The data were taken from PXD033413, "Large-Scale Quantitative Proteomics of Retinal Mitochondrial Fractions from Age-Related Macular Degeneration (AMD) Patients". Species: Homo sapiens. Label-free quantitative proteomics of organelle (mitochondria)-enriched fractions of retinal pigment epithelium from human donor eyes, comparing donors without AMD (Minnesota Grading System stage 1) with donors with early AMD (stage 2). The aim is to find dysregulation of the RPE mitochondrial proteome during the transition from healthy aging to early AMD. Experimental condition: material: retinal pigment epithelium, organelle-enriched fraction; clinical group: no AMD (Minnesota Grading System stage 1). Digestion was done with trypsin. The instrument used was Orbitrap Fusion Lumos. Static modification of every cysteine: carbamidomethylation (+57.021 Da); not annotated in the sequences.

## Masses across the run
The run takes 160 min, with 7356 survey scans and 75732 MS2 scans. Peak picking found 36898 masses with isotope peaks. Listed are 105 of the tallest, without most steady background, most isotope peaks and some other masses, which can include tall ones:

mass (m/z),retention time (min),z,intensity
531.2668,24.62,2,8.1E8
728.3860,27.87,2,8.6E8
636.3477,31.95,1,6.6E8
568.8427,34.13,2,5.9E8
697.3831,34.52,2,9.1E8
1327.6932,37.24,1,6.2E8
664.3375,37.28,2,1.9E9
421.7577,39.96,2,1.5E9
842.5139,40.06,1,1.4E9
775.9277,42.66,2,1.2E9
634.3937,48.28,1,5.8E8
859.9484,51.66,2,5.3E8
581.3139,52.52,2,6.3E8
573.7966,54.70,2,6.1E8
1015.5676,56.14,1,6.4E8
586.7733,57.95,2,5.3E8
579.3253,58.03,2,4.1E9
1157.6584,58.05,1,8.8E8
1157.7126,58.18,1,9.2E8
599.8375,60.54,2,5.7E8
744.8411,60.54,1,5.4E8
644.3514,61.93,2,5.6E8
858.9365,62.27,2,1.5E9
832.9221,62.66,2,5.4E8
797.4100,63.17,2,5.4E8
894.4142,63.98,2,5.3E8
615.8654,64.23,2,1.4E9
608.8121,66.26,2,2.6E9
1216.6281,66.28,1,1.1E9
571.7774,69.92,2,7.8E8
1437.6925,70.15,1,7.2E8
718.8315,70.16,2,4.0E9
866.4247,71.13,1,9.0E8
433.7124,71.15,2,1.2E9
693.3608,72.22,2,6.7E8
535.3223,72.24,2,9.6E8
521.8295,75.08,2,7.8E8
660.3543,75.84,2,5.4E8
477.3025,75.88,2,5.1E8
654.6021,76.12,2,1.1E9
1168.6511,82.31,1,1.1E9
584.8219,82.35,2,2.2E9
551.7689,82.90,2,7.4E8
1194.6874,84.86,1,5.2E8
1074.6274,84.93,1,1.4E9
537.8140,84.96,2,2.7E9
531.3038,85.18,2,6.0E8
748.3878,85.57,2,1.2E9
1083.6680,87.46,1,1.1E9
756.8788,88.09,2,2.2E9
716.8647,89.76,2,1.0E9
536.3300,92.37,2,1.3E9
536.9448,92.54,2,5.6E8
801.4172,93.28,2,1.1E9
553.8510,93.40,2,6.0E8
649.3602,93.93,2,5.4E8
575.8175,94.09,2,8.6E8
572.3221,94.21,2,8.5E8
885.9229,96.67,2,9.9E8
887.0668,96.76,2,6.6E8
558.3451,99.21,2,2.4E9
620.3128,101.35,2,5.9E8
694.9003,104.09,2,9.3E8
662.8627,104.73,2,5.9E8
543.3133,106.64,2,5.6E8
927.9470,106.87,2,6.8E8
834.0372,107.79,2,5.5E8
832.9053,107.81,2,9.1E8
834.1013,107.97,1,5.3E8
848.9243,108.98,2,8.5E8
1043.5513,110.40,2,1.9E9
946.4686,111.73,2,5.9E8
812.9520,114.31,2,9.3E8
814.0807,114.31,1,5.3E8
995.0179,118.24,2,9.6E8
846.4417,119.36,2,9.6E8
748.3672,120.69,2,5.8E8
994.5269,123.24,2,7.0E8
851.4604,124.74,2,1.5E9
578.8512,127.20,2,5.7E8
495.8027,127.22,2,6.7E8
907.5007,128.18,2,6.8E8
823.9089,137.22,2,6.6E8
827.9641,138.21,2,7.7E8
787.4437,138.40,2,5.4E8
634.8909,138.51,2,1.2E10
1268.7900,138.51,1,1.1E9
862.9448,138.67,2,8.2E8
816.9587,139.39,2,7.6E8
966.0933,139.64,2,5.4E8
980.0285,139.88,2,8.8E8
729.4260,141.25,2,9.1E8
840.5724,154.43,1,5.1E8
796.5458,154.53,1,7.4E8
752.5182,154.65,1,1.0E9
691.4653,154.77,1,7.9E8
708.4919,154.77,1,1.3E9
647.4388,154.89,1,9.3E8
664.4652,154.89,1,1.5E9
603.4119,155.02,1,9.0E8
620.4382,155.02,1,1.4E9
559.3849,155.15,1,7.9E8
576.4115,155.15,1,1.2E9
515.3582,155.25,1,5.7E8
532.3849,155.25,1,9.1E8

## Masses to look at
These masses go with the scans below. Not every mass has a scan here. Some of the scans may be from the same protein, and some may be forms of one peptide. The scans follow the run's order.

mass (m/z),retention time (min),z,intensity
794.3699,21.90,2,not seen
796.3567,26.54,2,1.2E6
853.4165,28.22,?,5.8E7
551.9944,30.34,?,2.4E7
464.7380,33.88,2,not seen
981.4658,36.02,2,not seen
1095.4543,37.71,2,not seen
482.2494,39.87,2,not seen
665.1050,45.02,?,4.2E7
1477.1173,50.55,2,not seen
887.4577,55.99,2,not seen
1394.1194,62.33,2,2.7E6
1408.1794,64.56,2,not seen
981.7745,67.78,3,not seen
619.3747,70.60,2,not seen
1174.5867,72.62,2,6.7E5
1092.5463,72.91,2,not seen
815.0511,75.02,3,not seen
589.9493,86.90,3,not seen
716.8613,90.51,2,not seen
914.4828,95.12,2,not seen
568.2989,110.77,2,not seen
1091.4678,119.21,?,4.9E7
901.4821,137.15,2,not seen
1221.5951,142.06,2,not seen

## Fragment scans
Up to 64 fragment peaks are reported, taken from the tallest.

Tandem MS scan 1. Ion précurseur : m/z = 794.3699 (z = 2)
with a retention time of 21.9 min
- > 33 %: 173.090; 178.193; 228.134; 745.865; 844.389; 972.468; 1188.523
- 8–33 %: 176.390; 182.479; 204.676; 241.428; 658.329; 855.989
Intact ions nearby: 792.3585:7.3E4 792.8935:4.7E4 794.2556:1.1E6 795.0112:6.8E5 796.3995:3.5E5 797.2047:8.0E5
Rank 1: TAVQSEQGEAGGGGSPR
Probability correct: 90%
Annotation: 173.09 (b2), 228.13 (internal VQ), 658.33 (y8), 844.39 (y10), 972.47 (y11), 1188.52 (y13)

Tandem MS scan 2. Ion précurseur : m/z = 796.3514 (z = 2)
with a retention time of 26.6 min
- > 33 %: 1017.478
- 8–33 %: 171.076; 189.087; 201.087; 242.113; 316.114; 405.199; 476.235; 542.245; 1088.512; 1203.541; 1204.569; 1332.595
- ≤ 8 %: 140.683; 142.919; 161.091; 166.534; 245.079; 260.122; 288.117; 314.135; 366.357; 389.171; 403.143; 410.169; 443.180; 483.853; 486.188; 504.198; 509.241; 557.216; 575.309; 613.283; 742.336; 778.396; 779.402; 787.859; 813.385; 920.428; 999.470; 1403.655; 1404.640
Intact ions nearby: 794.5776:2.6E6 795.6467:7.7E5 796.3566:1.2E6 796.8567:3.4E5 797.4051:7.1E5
Rank 1: TSAEDAPSEEVAEEK
Probability correct: 99%
Annotation: 161.09 (a2), 171.08 (b2-H2O), 189.09 (b2), 201.09 (internal AE), 242.11 (b3-H2O), 245.08 (internal ED), 260.12 (b3), 288.12 (internal SAE), 314.14 (internal PSE), 316.11 (internal AED), 389.17 (b4), 405.20 (y3), 443.18 (internal PSEE), 476.24 (y4), 486.19 (b5-H2O), 504.20 (b5), 509.24 (y9++), 542.25 (internal PSEEV), 557.22 (b6-H2O), 575.31 (y5), 613.28 (internal PSEEVA), 920.43 (y8), 999.47 (y9-H2O), 1017.48 (y9), 1088.51 (y10), 1203.54 (y11), 1332.60 (y12)

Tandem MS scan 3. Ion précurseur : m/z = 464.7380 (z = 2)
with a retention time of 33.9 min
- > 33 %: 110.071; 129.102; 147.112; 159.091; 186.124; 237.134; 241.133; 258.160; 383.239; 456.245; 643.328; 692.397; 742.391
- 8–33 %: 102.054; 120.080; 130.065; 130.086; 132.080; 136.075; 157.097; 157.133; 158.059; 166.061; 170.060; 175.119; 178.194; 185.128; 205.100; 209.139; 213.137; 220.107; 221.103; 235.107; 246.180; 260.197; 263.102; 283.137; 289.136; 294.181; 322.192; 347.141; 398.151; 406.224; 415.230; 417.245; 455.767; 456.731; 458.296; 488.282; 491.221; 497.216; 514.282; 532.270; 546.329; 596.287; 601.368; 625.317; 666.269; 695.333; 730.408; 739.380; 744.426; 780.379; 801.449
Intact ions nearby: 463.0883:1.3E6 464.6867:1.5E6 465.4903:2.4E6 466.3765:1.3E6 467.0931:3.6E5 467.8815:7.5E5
Rank 1: WVEMHVK
Probability correct: 99%
Annotation: 102.05 (imm(E)), 110.07 (imm(H)), 129.10 (y1-H2O), 130.09 (y1-NH3), 147.11 (y1), 159.09 (imm(W)), 246.18 (y2), 258.16 (a2), 383.24 (y3), 398.15 (internal EMH), 497.22 (internal VEMH), 514.28 (y4), 625.32 (y5-H2O), 643.33 (y5), 742.39 (y6)
Further peaks fit a co-eluting peptide: QAELAIER [z=2] - 175.12 (y1), 417.25 (y3), 488.28 (y4), 601.37 (y5), 730.41 (y6), 801.45 (y7)

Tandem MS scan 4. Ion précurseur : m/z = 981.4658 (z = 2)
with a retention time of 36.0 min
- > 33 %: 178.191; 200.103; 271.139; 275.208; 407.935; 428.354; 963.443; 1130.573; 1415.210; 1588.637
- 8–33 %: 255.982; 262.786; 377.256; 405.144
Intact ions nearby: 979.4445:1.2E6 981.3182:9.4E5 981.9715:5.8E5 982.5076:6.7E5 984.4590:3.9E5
Rank 1: AQAVLEEDHYGMEDVKK
Probability correct: 90%
Annotation: 200.10 (b2), 271.14 (b3), 275.21 (y2), 1588.64 (b14)

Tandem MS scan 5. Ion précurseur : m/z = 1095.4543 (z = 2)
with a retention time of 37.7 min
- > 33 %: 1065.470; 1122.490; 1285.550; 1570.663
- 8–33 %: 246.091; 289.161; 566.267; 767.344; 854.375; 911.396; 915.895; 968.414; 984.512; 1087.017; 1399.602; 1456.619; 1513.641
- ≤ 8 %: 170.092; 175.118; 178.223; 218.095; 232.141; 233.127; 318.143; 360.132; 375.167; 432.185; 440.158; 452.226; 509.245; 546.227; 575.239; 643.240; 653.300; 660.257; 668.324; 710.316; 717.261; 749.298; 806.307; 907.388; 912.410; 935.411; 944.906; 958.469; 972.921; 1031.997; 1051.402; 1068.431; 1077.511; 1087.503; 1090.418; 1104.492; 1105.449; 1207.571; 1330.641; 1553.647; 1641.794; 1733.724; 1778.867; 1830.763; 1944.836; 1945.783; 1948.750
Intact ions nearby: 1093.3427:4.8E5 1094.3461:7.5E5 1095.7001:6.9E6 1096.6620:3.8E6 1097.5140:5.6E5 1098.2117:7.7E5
Rank 1: NMGGPYGGGNYGPGGSGGSGGYGGR
Probability correct: 99%
Annotation: 175.12 (y1), 218.10 (a2), 232.14 (y2), 246.09 (b2), 289.16 (y3), 318.14 (internal GPY), 360.13 (b4), 375.17 (internal GGPY), 432.19 (internal NYGP), 440.16 (b5-NH3), 452.23 (y4), 509.25 (y5), 546.23 (internal PYGGGN), 566.27 (y6), 653.30 (y7), 710.32 (y8), 717.26 (b8-NH3), 767.34 (y9), 854.38 (y10), 907.39 (y21-NH3++), 911.40 (y11), 915.90 (y21++), 935.41 (y22-H2O++), 968.41 (y12), 972.92 (y23++), 1051.40 (b11-NH3), 1065.47 (y13), 1068.43 (b11), 1104.49 (y14-H2O), 1122.49 (y14), 1285.55 (y15), 1399.60 (y16), 1456.62 (y17), 1513.64 (y18), 1553.65 (y19-NH3), 1570.66 (y19), 1733.72 (y20), 1830.76 (y21), 1944.84 (y23)

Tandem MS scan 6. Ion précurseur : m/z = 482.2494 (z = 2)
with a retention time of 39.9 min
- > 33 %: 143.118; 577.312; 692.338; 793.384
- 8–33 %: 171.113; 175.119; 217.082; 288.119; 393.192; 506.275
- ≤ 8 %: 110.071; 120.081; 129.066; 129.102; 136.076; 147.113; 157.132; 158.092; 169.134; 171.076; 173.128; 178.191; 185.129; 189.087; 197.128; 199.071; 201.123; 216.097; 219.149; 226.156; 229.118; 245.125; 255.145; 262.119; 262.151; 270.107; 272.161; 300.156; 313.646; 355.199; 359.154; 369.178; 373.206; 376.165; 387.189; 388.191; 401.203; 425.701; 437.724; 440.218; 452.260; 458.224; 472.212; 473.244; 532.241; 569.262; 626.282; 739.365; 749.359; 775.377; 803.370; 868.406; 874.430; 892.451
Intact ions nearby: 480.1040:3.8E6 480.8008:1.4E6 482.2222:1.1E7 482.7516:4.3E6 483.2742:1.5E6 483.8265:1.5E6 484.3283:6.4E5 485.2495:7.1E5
Rank 1: AVTDAIMSR
Probability correct: 99%
Annotation: 143.12 (a2), 157.13 (internal AI-CO), 158.09 (y1-NH3), 171.11 (b2), 173.13 (internal VT-CO), 175.12 (y1), 185.13 (internal AI), 189.09 (internal TD-CO), 199.07 (internal TD-H2O), 201.12 (internal VT), 217.08 (internal TD), 245.13 (y2-NH3), 262.15 (y2), 270.11 (internal TDA-H2O), 272.16 (b3), 288.12 (internal TDA), 300.16 (internal DAI), 369.18 (b4-H2O), 376.17 (y3-NH3), 387.19 (b4), 388.19 (y7-H2O++), 393.19 (y3), 401.20 (internal TDAI), 437.72 (y8-H2O++), 440.22 (b5-H2O), 458.22 (b5), 473.24 (parent-H2O++), 506.28 (y4), 577.31 (y5), 692.34 (y6), 775.38 (y7-H2O), 793.38 (y7), 892.45 (y8)

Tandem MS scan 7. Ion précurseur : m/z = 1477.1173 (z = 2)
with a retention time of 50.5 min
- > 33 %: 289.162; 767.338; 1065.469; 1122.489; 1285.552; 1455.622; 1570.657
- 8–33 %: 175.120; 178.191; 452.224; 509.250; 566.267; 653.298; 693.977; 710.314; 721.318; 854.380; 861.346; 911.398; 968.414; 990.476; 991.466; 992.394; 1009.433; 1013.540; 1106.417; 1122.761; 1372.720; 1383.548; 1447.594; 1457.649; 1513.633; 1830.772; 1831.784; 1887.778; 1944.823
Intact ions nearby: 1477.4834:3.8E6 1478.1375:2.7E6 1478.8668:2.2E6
Compared with scan 5, the neutral mass is about 763.33 Da heavier. Recurring here: that scan's y12, y13, y14, y15, y18, y19, y21 and y23. Moved by the same mass: scan 5's b2 to 1009.43 (b10 here).
Rank 1: SGNFGGSRN(deam)MGGPYGGGNYGPGGSGGSGGYGGR
Probability correct: 50%
Other candidates: SGN(deam)FGGSRNMGGPYGGGNYGPGGSGGSGGYGGR, 40%
Annotation, assuming the first: 175.12 (y1), 289.16 (y3), 452.22 (y4), 509.25 (y5), 566.27 (y6), 653.30 (y7), 710.31 (y8), 767.34 (y9), 854.38 (y10), 861.35 (b9-NH3), 911.40 (y11), 968.41 (y12), 992.39 (b10-NH3), 1009.43 (b10), 1065.47 (y13), 1106.42 (b12-NH3), 1122.49 (y14), 1285.55 (y15), 1383.55 (b14), 1513.63 (y18), 1570.66 (y19), 1830.77 (y21), 1831.78 (y21 13C), 1887.78 (y22), 1944.82 (y23)

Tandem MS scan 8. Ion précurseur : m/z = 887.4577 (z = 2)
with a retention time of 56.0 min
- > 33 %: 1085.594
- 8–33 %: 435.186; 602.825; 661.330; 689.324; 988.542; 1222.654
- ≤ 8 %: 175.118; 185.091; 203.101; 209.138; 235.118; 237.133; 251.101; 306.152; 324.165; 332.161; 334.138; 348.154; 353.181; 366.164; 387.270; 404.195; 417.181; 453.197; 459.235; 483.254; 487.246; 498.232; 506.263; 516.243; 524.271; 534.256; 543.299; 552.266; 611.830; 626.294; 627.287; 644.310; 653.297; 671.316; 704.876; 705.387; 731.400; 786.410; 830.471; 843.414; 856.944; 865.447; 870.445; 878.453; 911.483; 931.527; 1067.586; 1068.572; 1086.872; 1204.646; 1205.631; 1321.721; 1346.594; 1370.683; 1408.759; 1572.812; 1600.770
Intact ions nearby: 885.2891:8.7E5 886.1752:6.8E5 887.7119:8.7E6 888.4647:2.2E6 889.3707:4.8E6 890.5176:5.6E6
Rank 1: TTYSVHPGTVQSELVR
Probability correct: 99%
Annotation: 175.12 (y1), 185.09 (b2-H2O), 203.10 (b2), 209.14 (internal VH-CO), 235.12 (internal HP), 237.13 (internal VH), 251.10 (internal YS), 324.17 (internal SVH), 348.15 (b3-H2O), 366.16 (b3), 387.27 (y3), 435.19 (b4-H2O), 453.20 (b4), 483.25 (internal PGTVQ), 524.27 (a5), 534.26 (b5-H2O), 543.30 (y10++), 552.27 (b5), 602.83 (y11-H2O++), 611.83 (y11++), 661.33 (a6), 671.32 (b6-H2O), 689.32 (b6), 704.88 (y13++), 731.40 (y6), 786.41 (y14++), 830.47 (y7), 878.45 (parent-H2O++), 931.53 (y8), 988.54 (y9), 1067.59 (y10-H2O), 1068.57 (y10-NH3), 1085.59 (y10), 1204.65 (y11-H2O), 1205.63 (y11-NH3), 1222.65 (y11), 1321.72 (y12), 1408.76 (y13)

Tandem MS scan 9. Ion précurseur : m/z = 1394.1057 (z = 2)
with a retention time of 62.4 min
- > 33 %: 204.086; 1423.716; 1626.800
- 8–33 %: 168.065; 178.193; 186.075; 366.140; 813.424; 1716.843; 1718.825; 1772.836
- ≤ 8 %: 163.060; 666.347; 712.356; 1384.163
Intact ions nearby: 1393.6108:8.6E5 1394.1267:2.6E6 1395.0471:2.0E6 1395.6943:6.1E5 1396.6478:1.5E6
Rank 1: not identified

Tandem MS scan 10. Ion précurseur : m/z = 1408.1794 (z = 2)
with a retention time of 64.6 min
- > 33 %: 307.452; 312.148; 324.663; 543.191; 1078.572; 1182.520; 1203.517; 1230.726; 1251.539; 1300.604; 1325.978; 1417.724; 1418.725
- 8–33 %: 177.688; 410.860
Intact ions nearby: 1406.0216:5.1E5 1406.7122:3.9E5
Rank 1: ALLHQTLYHPDQPPQCAPSSLQDPT picked at isotope +1
Probability correct: 30%
Other candidates: none of these, 70%
Annotation: 1203.52 (y11), 1300.60 (y12), 1417.72 (b12), 1418.73 (b12 13C)

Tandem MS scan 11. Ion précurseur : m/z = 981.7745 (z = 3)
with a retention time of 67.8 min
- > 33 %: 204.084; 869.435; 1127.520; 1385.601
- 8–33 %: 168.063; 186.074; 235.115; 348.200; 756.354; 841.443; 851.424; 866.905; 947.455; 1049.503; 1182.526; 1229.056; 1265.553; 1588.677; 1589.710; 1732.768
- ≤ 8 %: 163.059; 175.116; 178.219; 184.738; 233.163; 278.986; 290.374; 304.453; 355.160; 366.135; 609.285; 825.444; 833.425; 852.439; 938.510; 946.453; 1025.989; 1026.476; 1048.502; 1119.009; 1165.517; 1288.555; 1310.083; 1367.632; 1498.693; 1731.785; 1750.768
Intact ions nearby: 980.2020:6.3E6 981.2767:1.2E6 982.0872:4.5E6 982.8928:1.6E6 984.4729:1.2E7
Rank 1: no reliable match

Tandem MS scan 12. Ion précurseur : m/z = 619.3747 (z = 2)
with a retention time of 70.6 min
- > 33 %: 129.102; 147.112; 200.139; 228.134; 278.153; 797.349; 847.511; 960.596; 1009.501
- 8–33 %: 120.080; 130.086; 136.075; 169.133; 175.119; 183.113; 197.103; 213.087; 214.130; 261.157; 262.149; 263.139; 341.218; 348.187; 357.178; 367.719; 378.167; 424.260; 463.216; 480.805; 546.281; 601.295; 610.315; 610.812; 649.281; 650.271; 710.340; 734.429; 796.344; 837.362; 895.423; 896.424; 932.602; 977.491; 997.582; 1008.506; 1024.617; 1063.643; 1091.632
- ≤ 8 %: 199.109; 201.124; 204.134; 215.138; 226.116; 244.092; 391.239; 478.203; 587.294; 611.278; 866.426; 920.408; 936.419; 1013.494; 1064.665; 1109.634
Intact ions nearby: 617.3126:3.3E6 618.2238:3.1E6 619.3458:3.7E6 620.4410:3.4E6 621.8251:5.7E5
Rank 1: GRPGPIGVLLMK
Probability correct: 90%
Annotation: 129.10 (y1-H2O), 130.09 (y1-NH3), 147.11 (y1), 197.10 (b2-NH3), 214.13 (b2), 278.15 (y2), 367.72 (b8++), 391.24 (y3), 424.26 (b9++), 480.81 (b10++), 734.43 (b8), 847.51 (b9), 932.60 (a10), 960.60 (b10), 1024.62 (y10), 1063.64 (a11), 1091.63 (b11)
Further peaks fit a co-eluting peptide: NILVFGEDGSGK [z=2] - 204.13 (y2), 228.13 (b2), 341.22 (b3), 348.19 (y4), 463.22 (y5), 649.28 (y7), 796.34 (y8)

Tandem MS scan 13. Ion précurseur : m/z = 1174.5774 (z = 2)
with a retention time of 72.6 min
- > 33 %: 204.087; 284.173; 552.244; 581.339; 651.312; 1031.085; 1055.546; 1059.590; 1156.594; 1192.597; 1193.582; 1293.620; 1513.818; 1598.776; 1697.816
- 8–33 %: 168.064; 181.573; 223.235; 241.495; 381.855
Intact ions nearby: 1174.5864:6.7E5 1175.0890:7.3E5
Rank 1: VPSGFYVGSYVHGAMQSPSLHK
Probability correct: 90%
Annotation: 284.17 (y2), 552.24 (internal PSGFY), 581.34 (y5), 651.31 (b6), 1055.55 (y10), 1192.60 (y11), 1293.62 (b12), 1598.78 (y15), 1697.82 (y16)

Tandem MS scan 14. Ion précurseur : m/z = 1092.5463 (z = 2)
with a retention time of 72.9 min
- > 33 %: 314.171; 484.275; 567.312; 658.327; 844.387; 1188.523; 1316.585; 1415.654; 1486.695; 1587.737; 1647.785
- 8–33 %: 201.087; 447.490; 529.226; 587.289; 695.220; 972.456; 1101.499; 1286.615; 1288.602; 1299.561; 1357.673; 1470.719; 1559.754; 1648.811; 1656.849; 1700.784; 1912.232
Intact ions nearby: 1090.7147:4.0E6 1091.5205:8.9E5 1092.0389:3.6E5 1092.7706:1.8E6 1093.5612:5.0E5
Relative to scan 1, this peptide measures about 596.35 Da heavier. Recurring here: scan 1's y8, y10, y11 and y13.
Rank 1: AELVALTAVQSEQGEAGGGGSPR
Probability correct: 99%
Annotation: 201.09 (b2), 314.17 (b3), 484.28 (b5), 587.29 (y7), 658.33 (y8), 844.39 (y10), 972.46 (y11), 1101.50 (y12), 1188.52 (y13), 1299.56 (y14-NH3), 1316.59 (y14), 1415.65 (y15), 1486.70 (y16), 1587.74 (y17)

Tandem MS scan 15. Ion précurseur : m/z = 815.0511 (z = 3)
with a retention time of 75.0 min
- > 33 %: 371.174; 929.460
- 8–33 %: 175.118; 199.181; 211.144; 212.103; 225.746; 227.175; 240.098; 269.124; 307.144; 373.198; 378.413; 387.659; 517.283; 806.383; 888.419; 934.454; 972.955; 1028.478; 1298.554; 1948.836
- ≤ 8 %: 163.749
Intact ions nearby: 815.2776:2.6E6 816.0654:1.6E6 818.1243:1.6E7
Rank 1: CPLQGLYLCGSGAHPGGGVMGAAGR
Probability correct: 60%
Other candidates: none of these, 40%
Annotation: 175.12 (y1), 211.14 (internal PL), 212.10 (internal PGG), 269.12 (internal PGGG), 371.17 (b3), 806.38 (b15++), 929.46 (y11), 972.96 (y21++), 1028.48 (y22-NH3++)

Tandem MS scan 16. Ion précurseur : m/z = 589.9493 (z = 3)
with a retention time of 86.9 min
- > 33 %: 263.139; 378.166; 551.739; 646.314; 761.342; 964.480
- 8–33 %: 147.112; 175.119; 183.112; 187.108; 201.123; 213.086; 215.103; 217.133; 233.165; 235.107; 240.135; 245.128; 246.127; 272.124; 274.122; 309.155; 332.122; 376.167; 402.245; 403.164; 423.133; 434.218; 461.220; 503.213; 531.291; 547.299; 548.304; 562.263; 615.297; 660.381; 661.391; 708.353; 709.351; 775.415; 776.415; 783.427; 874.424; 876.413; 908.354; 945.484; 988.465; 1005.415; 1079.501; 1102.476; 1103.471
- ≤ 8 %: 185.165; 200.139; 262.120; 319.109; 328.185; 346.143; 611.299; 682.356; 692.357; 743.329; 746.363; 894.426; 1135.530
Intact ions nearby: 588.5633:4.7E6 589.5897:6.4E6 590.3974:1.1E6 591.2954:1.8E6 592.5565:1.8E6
Rank 1: EKPFMFNLDDENIR
Probability correct: 99%
Annotation: 175.12 (y1), 240.14 (b2-H2O), 376.17 (internal PFM), 402.25 (y3), 531.29 (y4), 615.30 (b5-H2O), 646.31 (y5), 743.33 (y6-H2O), 761.34 (y6), 874.42 (y7), 876.41 (b7-H2O), 894.43 (b7), 988.47 (y8), 1135.53 (y9)

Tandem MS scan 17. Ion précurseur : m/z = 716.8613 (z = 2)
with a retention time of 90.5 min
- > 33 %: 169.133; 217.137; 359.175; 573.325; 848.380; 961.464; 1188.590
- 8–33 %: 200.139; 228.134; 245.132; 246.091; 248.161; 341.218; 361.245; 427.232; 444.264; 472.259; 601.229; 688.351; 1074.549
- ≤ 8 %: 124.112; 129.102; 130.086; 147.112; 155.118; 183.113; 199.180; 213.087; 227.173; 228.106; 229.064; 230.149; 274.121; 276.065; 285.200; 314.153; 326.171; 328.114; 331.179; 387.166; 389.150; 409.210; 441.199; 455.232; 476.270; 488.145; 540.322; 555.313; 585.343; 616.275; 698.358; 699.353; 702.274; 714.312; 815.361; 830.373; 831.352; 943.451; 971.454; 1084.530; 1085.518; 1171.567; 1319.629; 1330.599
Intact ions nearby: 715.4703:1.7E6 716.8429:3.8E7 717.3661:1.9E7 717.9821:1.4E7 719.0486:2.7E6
Rank 1: IMNLICDPDLTK
Probability correct: 99%
Annotation: 129.10 (y1-H2O), 130.09 (y1-NH3), 147.11 (y1), 199.18 (internal LI-CO), 200.14 (internal NL-CO), 213.09 (internal DP), 217.14 (a2), 227.17 (internal LI), 228.13 (internal NL), 230.15 (y2-H2O), 245.13 (b2), 246.09 (internal MN), 248.16 (y2), 274.12 (internal IC), 276.07 (internal CD), 326.17 (internal PDL), 328.11 (internal DPD), 331.18 (a3), 341.22 (internal NLI), 359.18 (b3), 361.25 (y3), 389.15 (internal ICD), 441.20 (internal DPDL), 444.26 (a4), 455.23 (b4-NH3), 472.26 (b4), 476.27 (y4), 488.15 (internal CDPD), 555.31 (y5-H2O), 573.33 (y5), 585.34 (b5), 688.35 (y6), 830.37 (y7-H2O), 831.35 (y7-NH3), 848.38 (y7), 943.45 (y8-H2O), 961.46 (y8), 1074.55 (y9), 1171.57 (y10-NH3), 1188.59 (y10), 1319.63 (y11)

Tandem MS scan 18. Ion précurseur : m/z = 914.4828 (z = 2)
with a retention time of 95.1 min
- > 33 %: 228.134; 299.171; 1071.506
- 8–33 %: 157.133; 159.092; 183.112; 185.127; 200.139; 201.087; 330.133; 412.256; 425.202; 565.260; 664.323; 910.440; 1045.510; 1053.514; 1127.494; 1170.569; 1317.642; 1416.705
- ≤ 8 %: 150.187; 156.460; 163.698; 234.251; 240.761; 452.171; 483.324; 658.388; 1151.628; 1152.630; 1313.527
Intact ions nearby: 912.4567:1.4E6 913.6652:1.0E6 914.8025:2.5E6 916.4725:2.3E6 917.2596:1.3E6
Rank 1: NIAIVFVPCGHLVTCK
Probability correct: 90%
Annotation: 157.13 (internal IA-CO), 185.13 (internal IA), 200.14 (a2), 228.13 (b2), 299.17 (b3), 412.26 (b4), 452.17 (internal PCGH), 658.39 (b6), 664.32 (internal PCGHLV), 1071.51 (y9), 1170.57 (y10), 1317.64 (y11), 1416.71 (y12)

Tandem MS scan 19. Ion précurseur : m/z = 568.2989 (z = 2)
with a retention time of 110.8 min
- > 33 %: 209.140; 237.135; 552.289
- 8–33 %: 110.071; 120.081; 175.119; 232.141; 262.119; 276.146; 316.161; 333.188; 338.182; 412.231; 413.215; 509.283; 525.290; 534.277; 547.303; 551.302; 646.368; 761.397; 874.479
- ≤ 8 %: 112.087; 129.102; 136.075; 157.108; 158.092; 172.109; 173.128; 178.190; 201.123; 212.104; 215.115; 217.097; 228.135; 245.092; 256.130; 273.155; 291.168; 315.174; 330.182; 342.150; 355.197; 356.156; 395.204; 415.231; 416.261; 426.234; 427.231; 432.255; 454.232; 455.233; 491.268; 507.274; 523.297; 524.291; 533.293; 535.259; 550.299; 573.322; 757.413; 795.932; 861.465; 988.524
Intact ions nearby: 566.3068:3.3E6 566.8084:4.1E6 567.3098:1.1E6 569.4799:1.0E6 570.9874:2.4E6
Rank 1: FNLDVMGALR
Probability correct: 99%
Annotation: 112.09 (imm(R-NH3)), 120.08 (imm(F)), 157.11 (y1-H2O), 158.09 (y1-NH3), 175.12 (y1), 245.09 (b2-NH3), 262.12 (b2), 315.17 (y6-NH3++), 416.26 (y4), 547.30 (y5), 646.37 (y6), 761.40 (y7), 874.48 (y8), 988.52 (y9)

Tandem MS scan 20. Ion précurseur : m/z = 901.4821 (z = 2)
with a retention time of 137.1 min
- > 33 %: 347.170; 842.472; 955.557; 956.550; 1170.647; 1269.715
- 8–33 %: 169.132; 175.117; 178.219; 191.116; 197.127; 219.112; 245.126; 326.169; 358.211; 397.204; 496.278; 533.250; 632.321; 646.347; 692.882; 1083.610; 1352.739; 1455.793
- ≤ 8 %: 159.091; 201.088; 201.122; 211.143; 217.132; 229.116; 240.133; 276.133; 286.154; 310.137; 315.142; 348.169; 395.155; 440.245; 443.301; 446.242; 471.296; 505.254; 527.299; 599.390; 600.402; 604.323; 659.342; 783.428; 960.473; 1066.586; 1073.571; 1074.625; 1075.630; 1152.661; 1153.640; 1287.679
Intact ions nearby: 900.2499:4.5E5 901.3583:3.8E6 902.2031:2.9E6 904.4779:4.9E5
Rank 1: AFQWVSQLPVSGVLDR
Probability correct: 99%
Annotation: 159.09 (imm(W)), 169.13 (internal PV-CO), 175.12 (y1), 191.12 (a2), 197.13 (internal PV), 201.12 (internal LD-CO), 211.14 (internal LP), 219.11 (b2), 229.12 (internal LD), 276.13 (internal FQ), 286.15 (internal WV), 315.14 (internal QW), 347.17 (b3), 505.25 (a4), 533.25 (b4), 604.32 (a5), 632.32 (b5), 646.35 (y6), 783.43 (y14-H2O++), 842.47 (y8), 955.56 (y9), 1066.59 (y10-NH3), 1083.61 (y10), 1170.65 (y11), 1269.72 (y12), 1455.79 (y13)

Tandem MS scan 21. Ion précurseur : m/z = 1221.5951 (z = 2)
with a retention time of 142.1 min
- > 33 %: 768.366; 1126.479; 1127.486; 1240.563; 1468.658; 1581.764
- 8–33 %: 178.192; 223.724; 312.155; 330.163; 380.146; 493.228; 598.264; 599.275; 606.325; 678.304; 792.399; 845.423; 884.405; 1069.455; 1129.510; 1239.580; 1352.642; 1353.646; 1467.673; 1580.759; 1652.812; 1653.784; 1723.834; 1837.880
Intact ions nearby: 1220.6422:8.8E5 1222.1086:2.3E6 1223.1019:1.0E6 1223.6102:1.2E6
Rank 1: IDTYLNAALDLLGGEDGLCQYK
Probability correct: 99%
Annotation: 312.16 (b3-H2O), 330.16 (b3), 380.15 (internal DTY), 493.23 (b4), 598.26 (y4), 768.37 (y6), 1069.46 (y9), 1126.48 (y10), 1239.58 (y11), 1352.64 (y12), 1353.65 (y12 13C), 1467.67 (y13), 1580.76 (y14), 1581.76 (y14 13C)

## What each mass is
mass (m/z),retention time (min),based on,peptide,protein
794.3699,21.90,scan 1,TAVQSEQGEAGGGGSPR,KCNQ4
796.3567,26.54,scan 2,TSAEDAPSEEVAEEK,KCNQ4
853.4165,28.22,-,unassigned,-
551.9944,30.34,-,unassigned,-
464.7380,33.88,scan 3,WVEMHVK,RDH5
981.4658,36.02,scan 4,AQAVLEEDHYGMEDVKK,LONP1
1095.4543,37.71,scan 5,NMGGPYGGGNYGPGGSGGSGGYGGR,HNRNPA2B1
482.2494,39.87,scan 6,AVTDAIMSR,SYVN1
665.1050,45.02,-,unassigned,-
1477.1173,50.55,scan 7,SGNFGGSRN(deam)MGGPYGGGNYGPGGSGGSGGYGGR (uncertain),HNRNPA2B1
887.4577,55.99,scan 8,TTYSVHPGTVQSELVR,RDH11
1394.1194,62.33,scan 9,unassigned,-
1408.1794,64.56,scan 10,ALLHQTLYHPDQPPQCAPSSLQDPT picked at isotope +1 (only a guess),"ITFG2, if the peptide is right"
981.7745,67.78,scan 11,unassigned,-
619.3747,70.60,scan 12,GRPGPIGVLLMK,TJP2
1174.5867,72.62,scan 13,VPSGFYVGSYVHGAMQSPSLHK,TSFM
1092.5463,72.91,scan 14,AELVALTAVQSEQGEAGGGGSPR,KCNQ4
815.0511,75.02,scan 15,CPLQGLYLCGSGAHPGGGVMGAAGR (uncertain),"PYROXD2, if the peptide is right"
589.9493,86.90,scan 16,EKPFMFNLDDENIR,PLEKHA2
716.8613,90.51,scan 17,IMNLICDPDLTK,RDH5
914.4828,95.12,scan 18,NIAIVFVPCGHLVTCK,XIAP
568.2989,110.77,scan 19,FNLDVMGALR,ITGA7
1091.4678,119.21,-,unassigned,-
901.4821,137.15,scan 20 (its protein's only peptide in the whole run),AFQWVSQLPVSGVLDR,MMP28 (rests on one peptide)
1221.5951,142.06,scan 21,IDTYLNAALDLLGGEDGLCQYK,PLA2G12A

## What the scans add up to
- Scans 1, 2 and 14: 3 peptides of Potassium voltage-gated channel subfamily KQT member 4 (KCNQ4, P56696). These scans cover residues 21-43 and 501-515 of its 695 residues.
- Scans 3 and 17: 2 peptides of Retinol dehydrogenase 5 (RDH5, Q92781). These scans cover residues 95-101 and 252-263 of its 318 residues.
- Scans 5 and 7: 2 peptides of Heterogeneous nuclear ribonucleoproteins A2/B1 (HNRNPA2B1, P22626). These scans cover residues 318-350 of its 353 residues.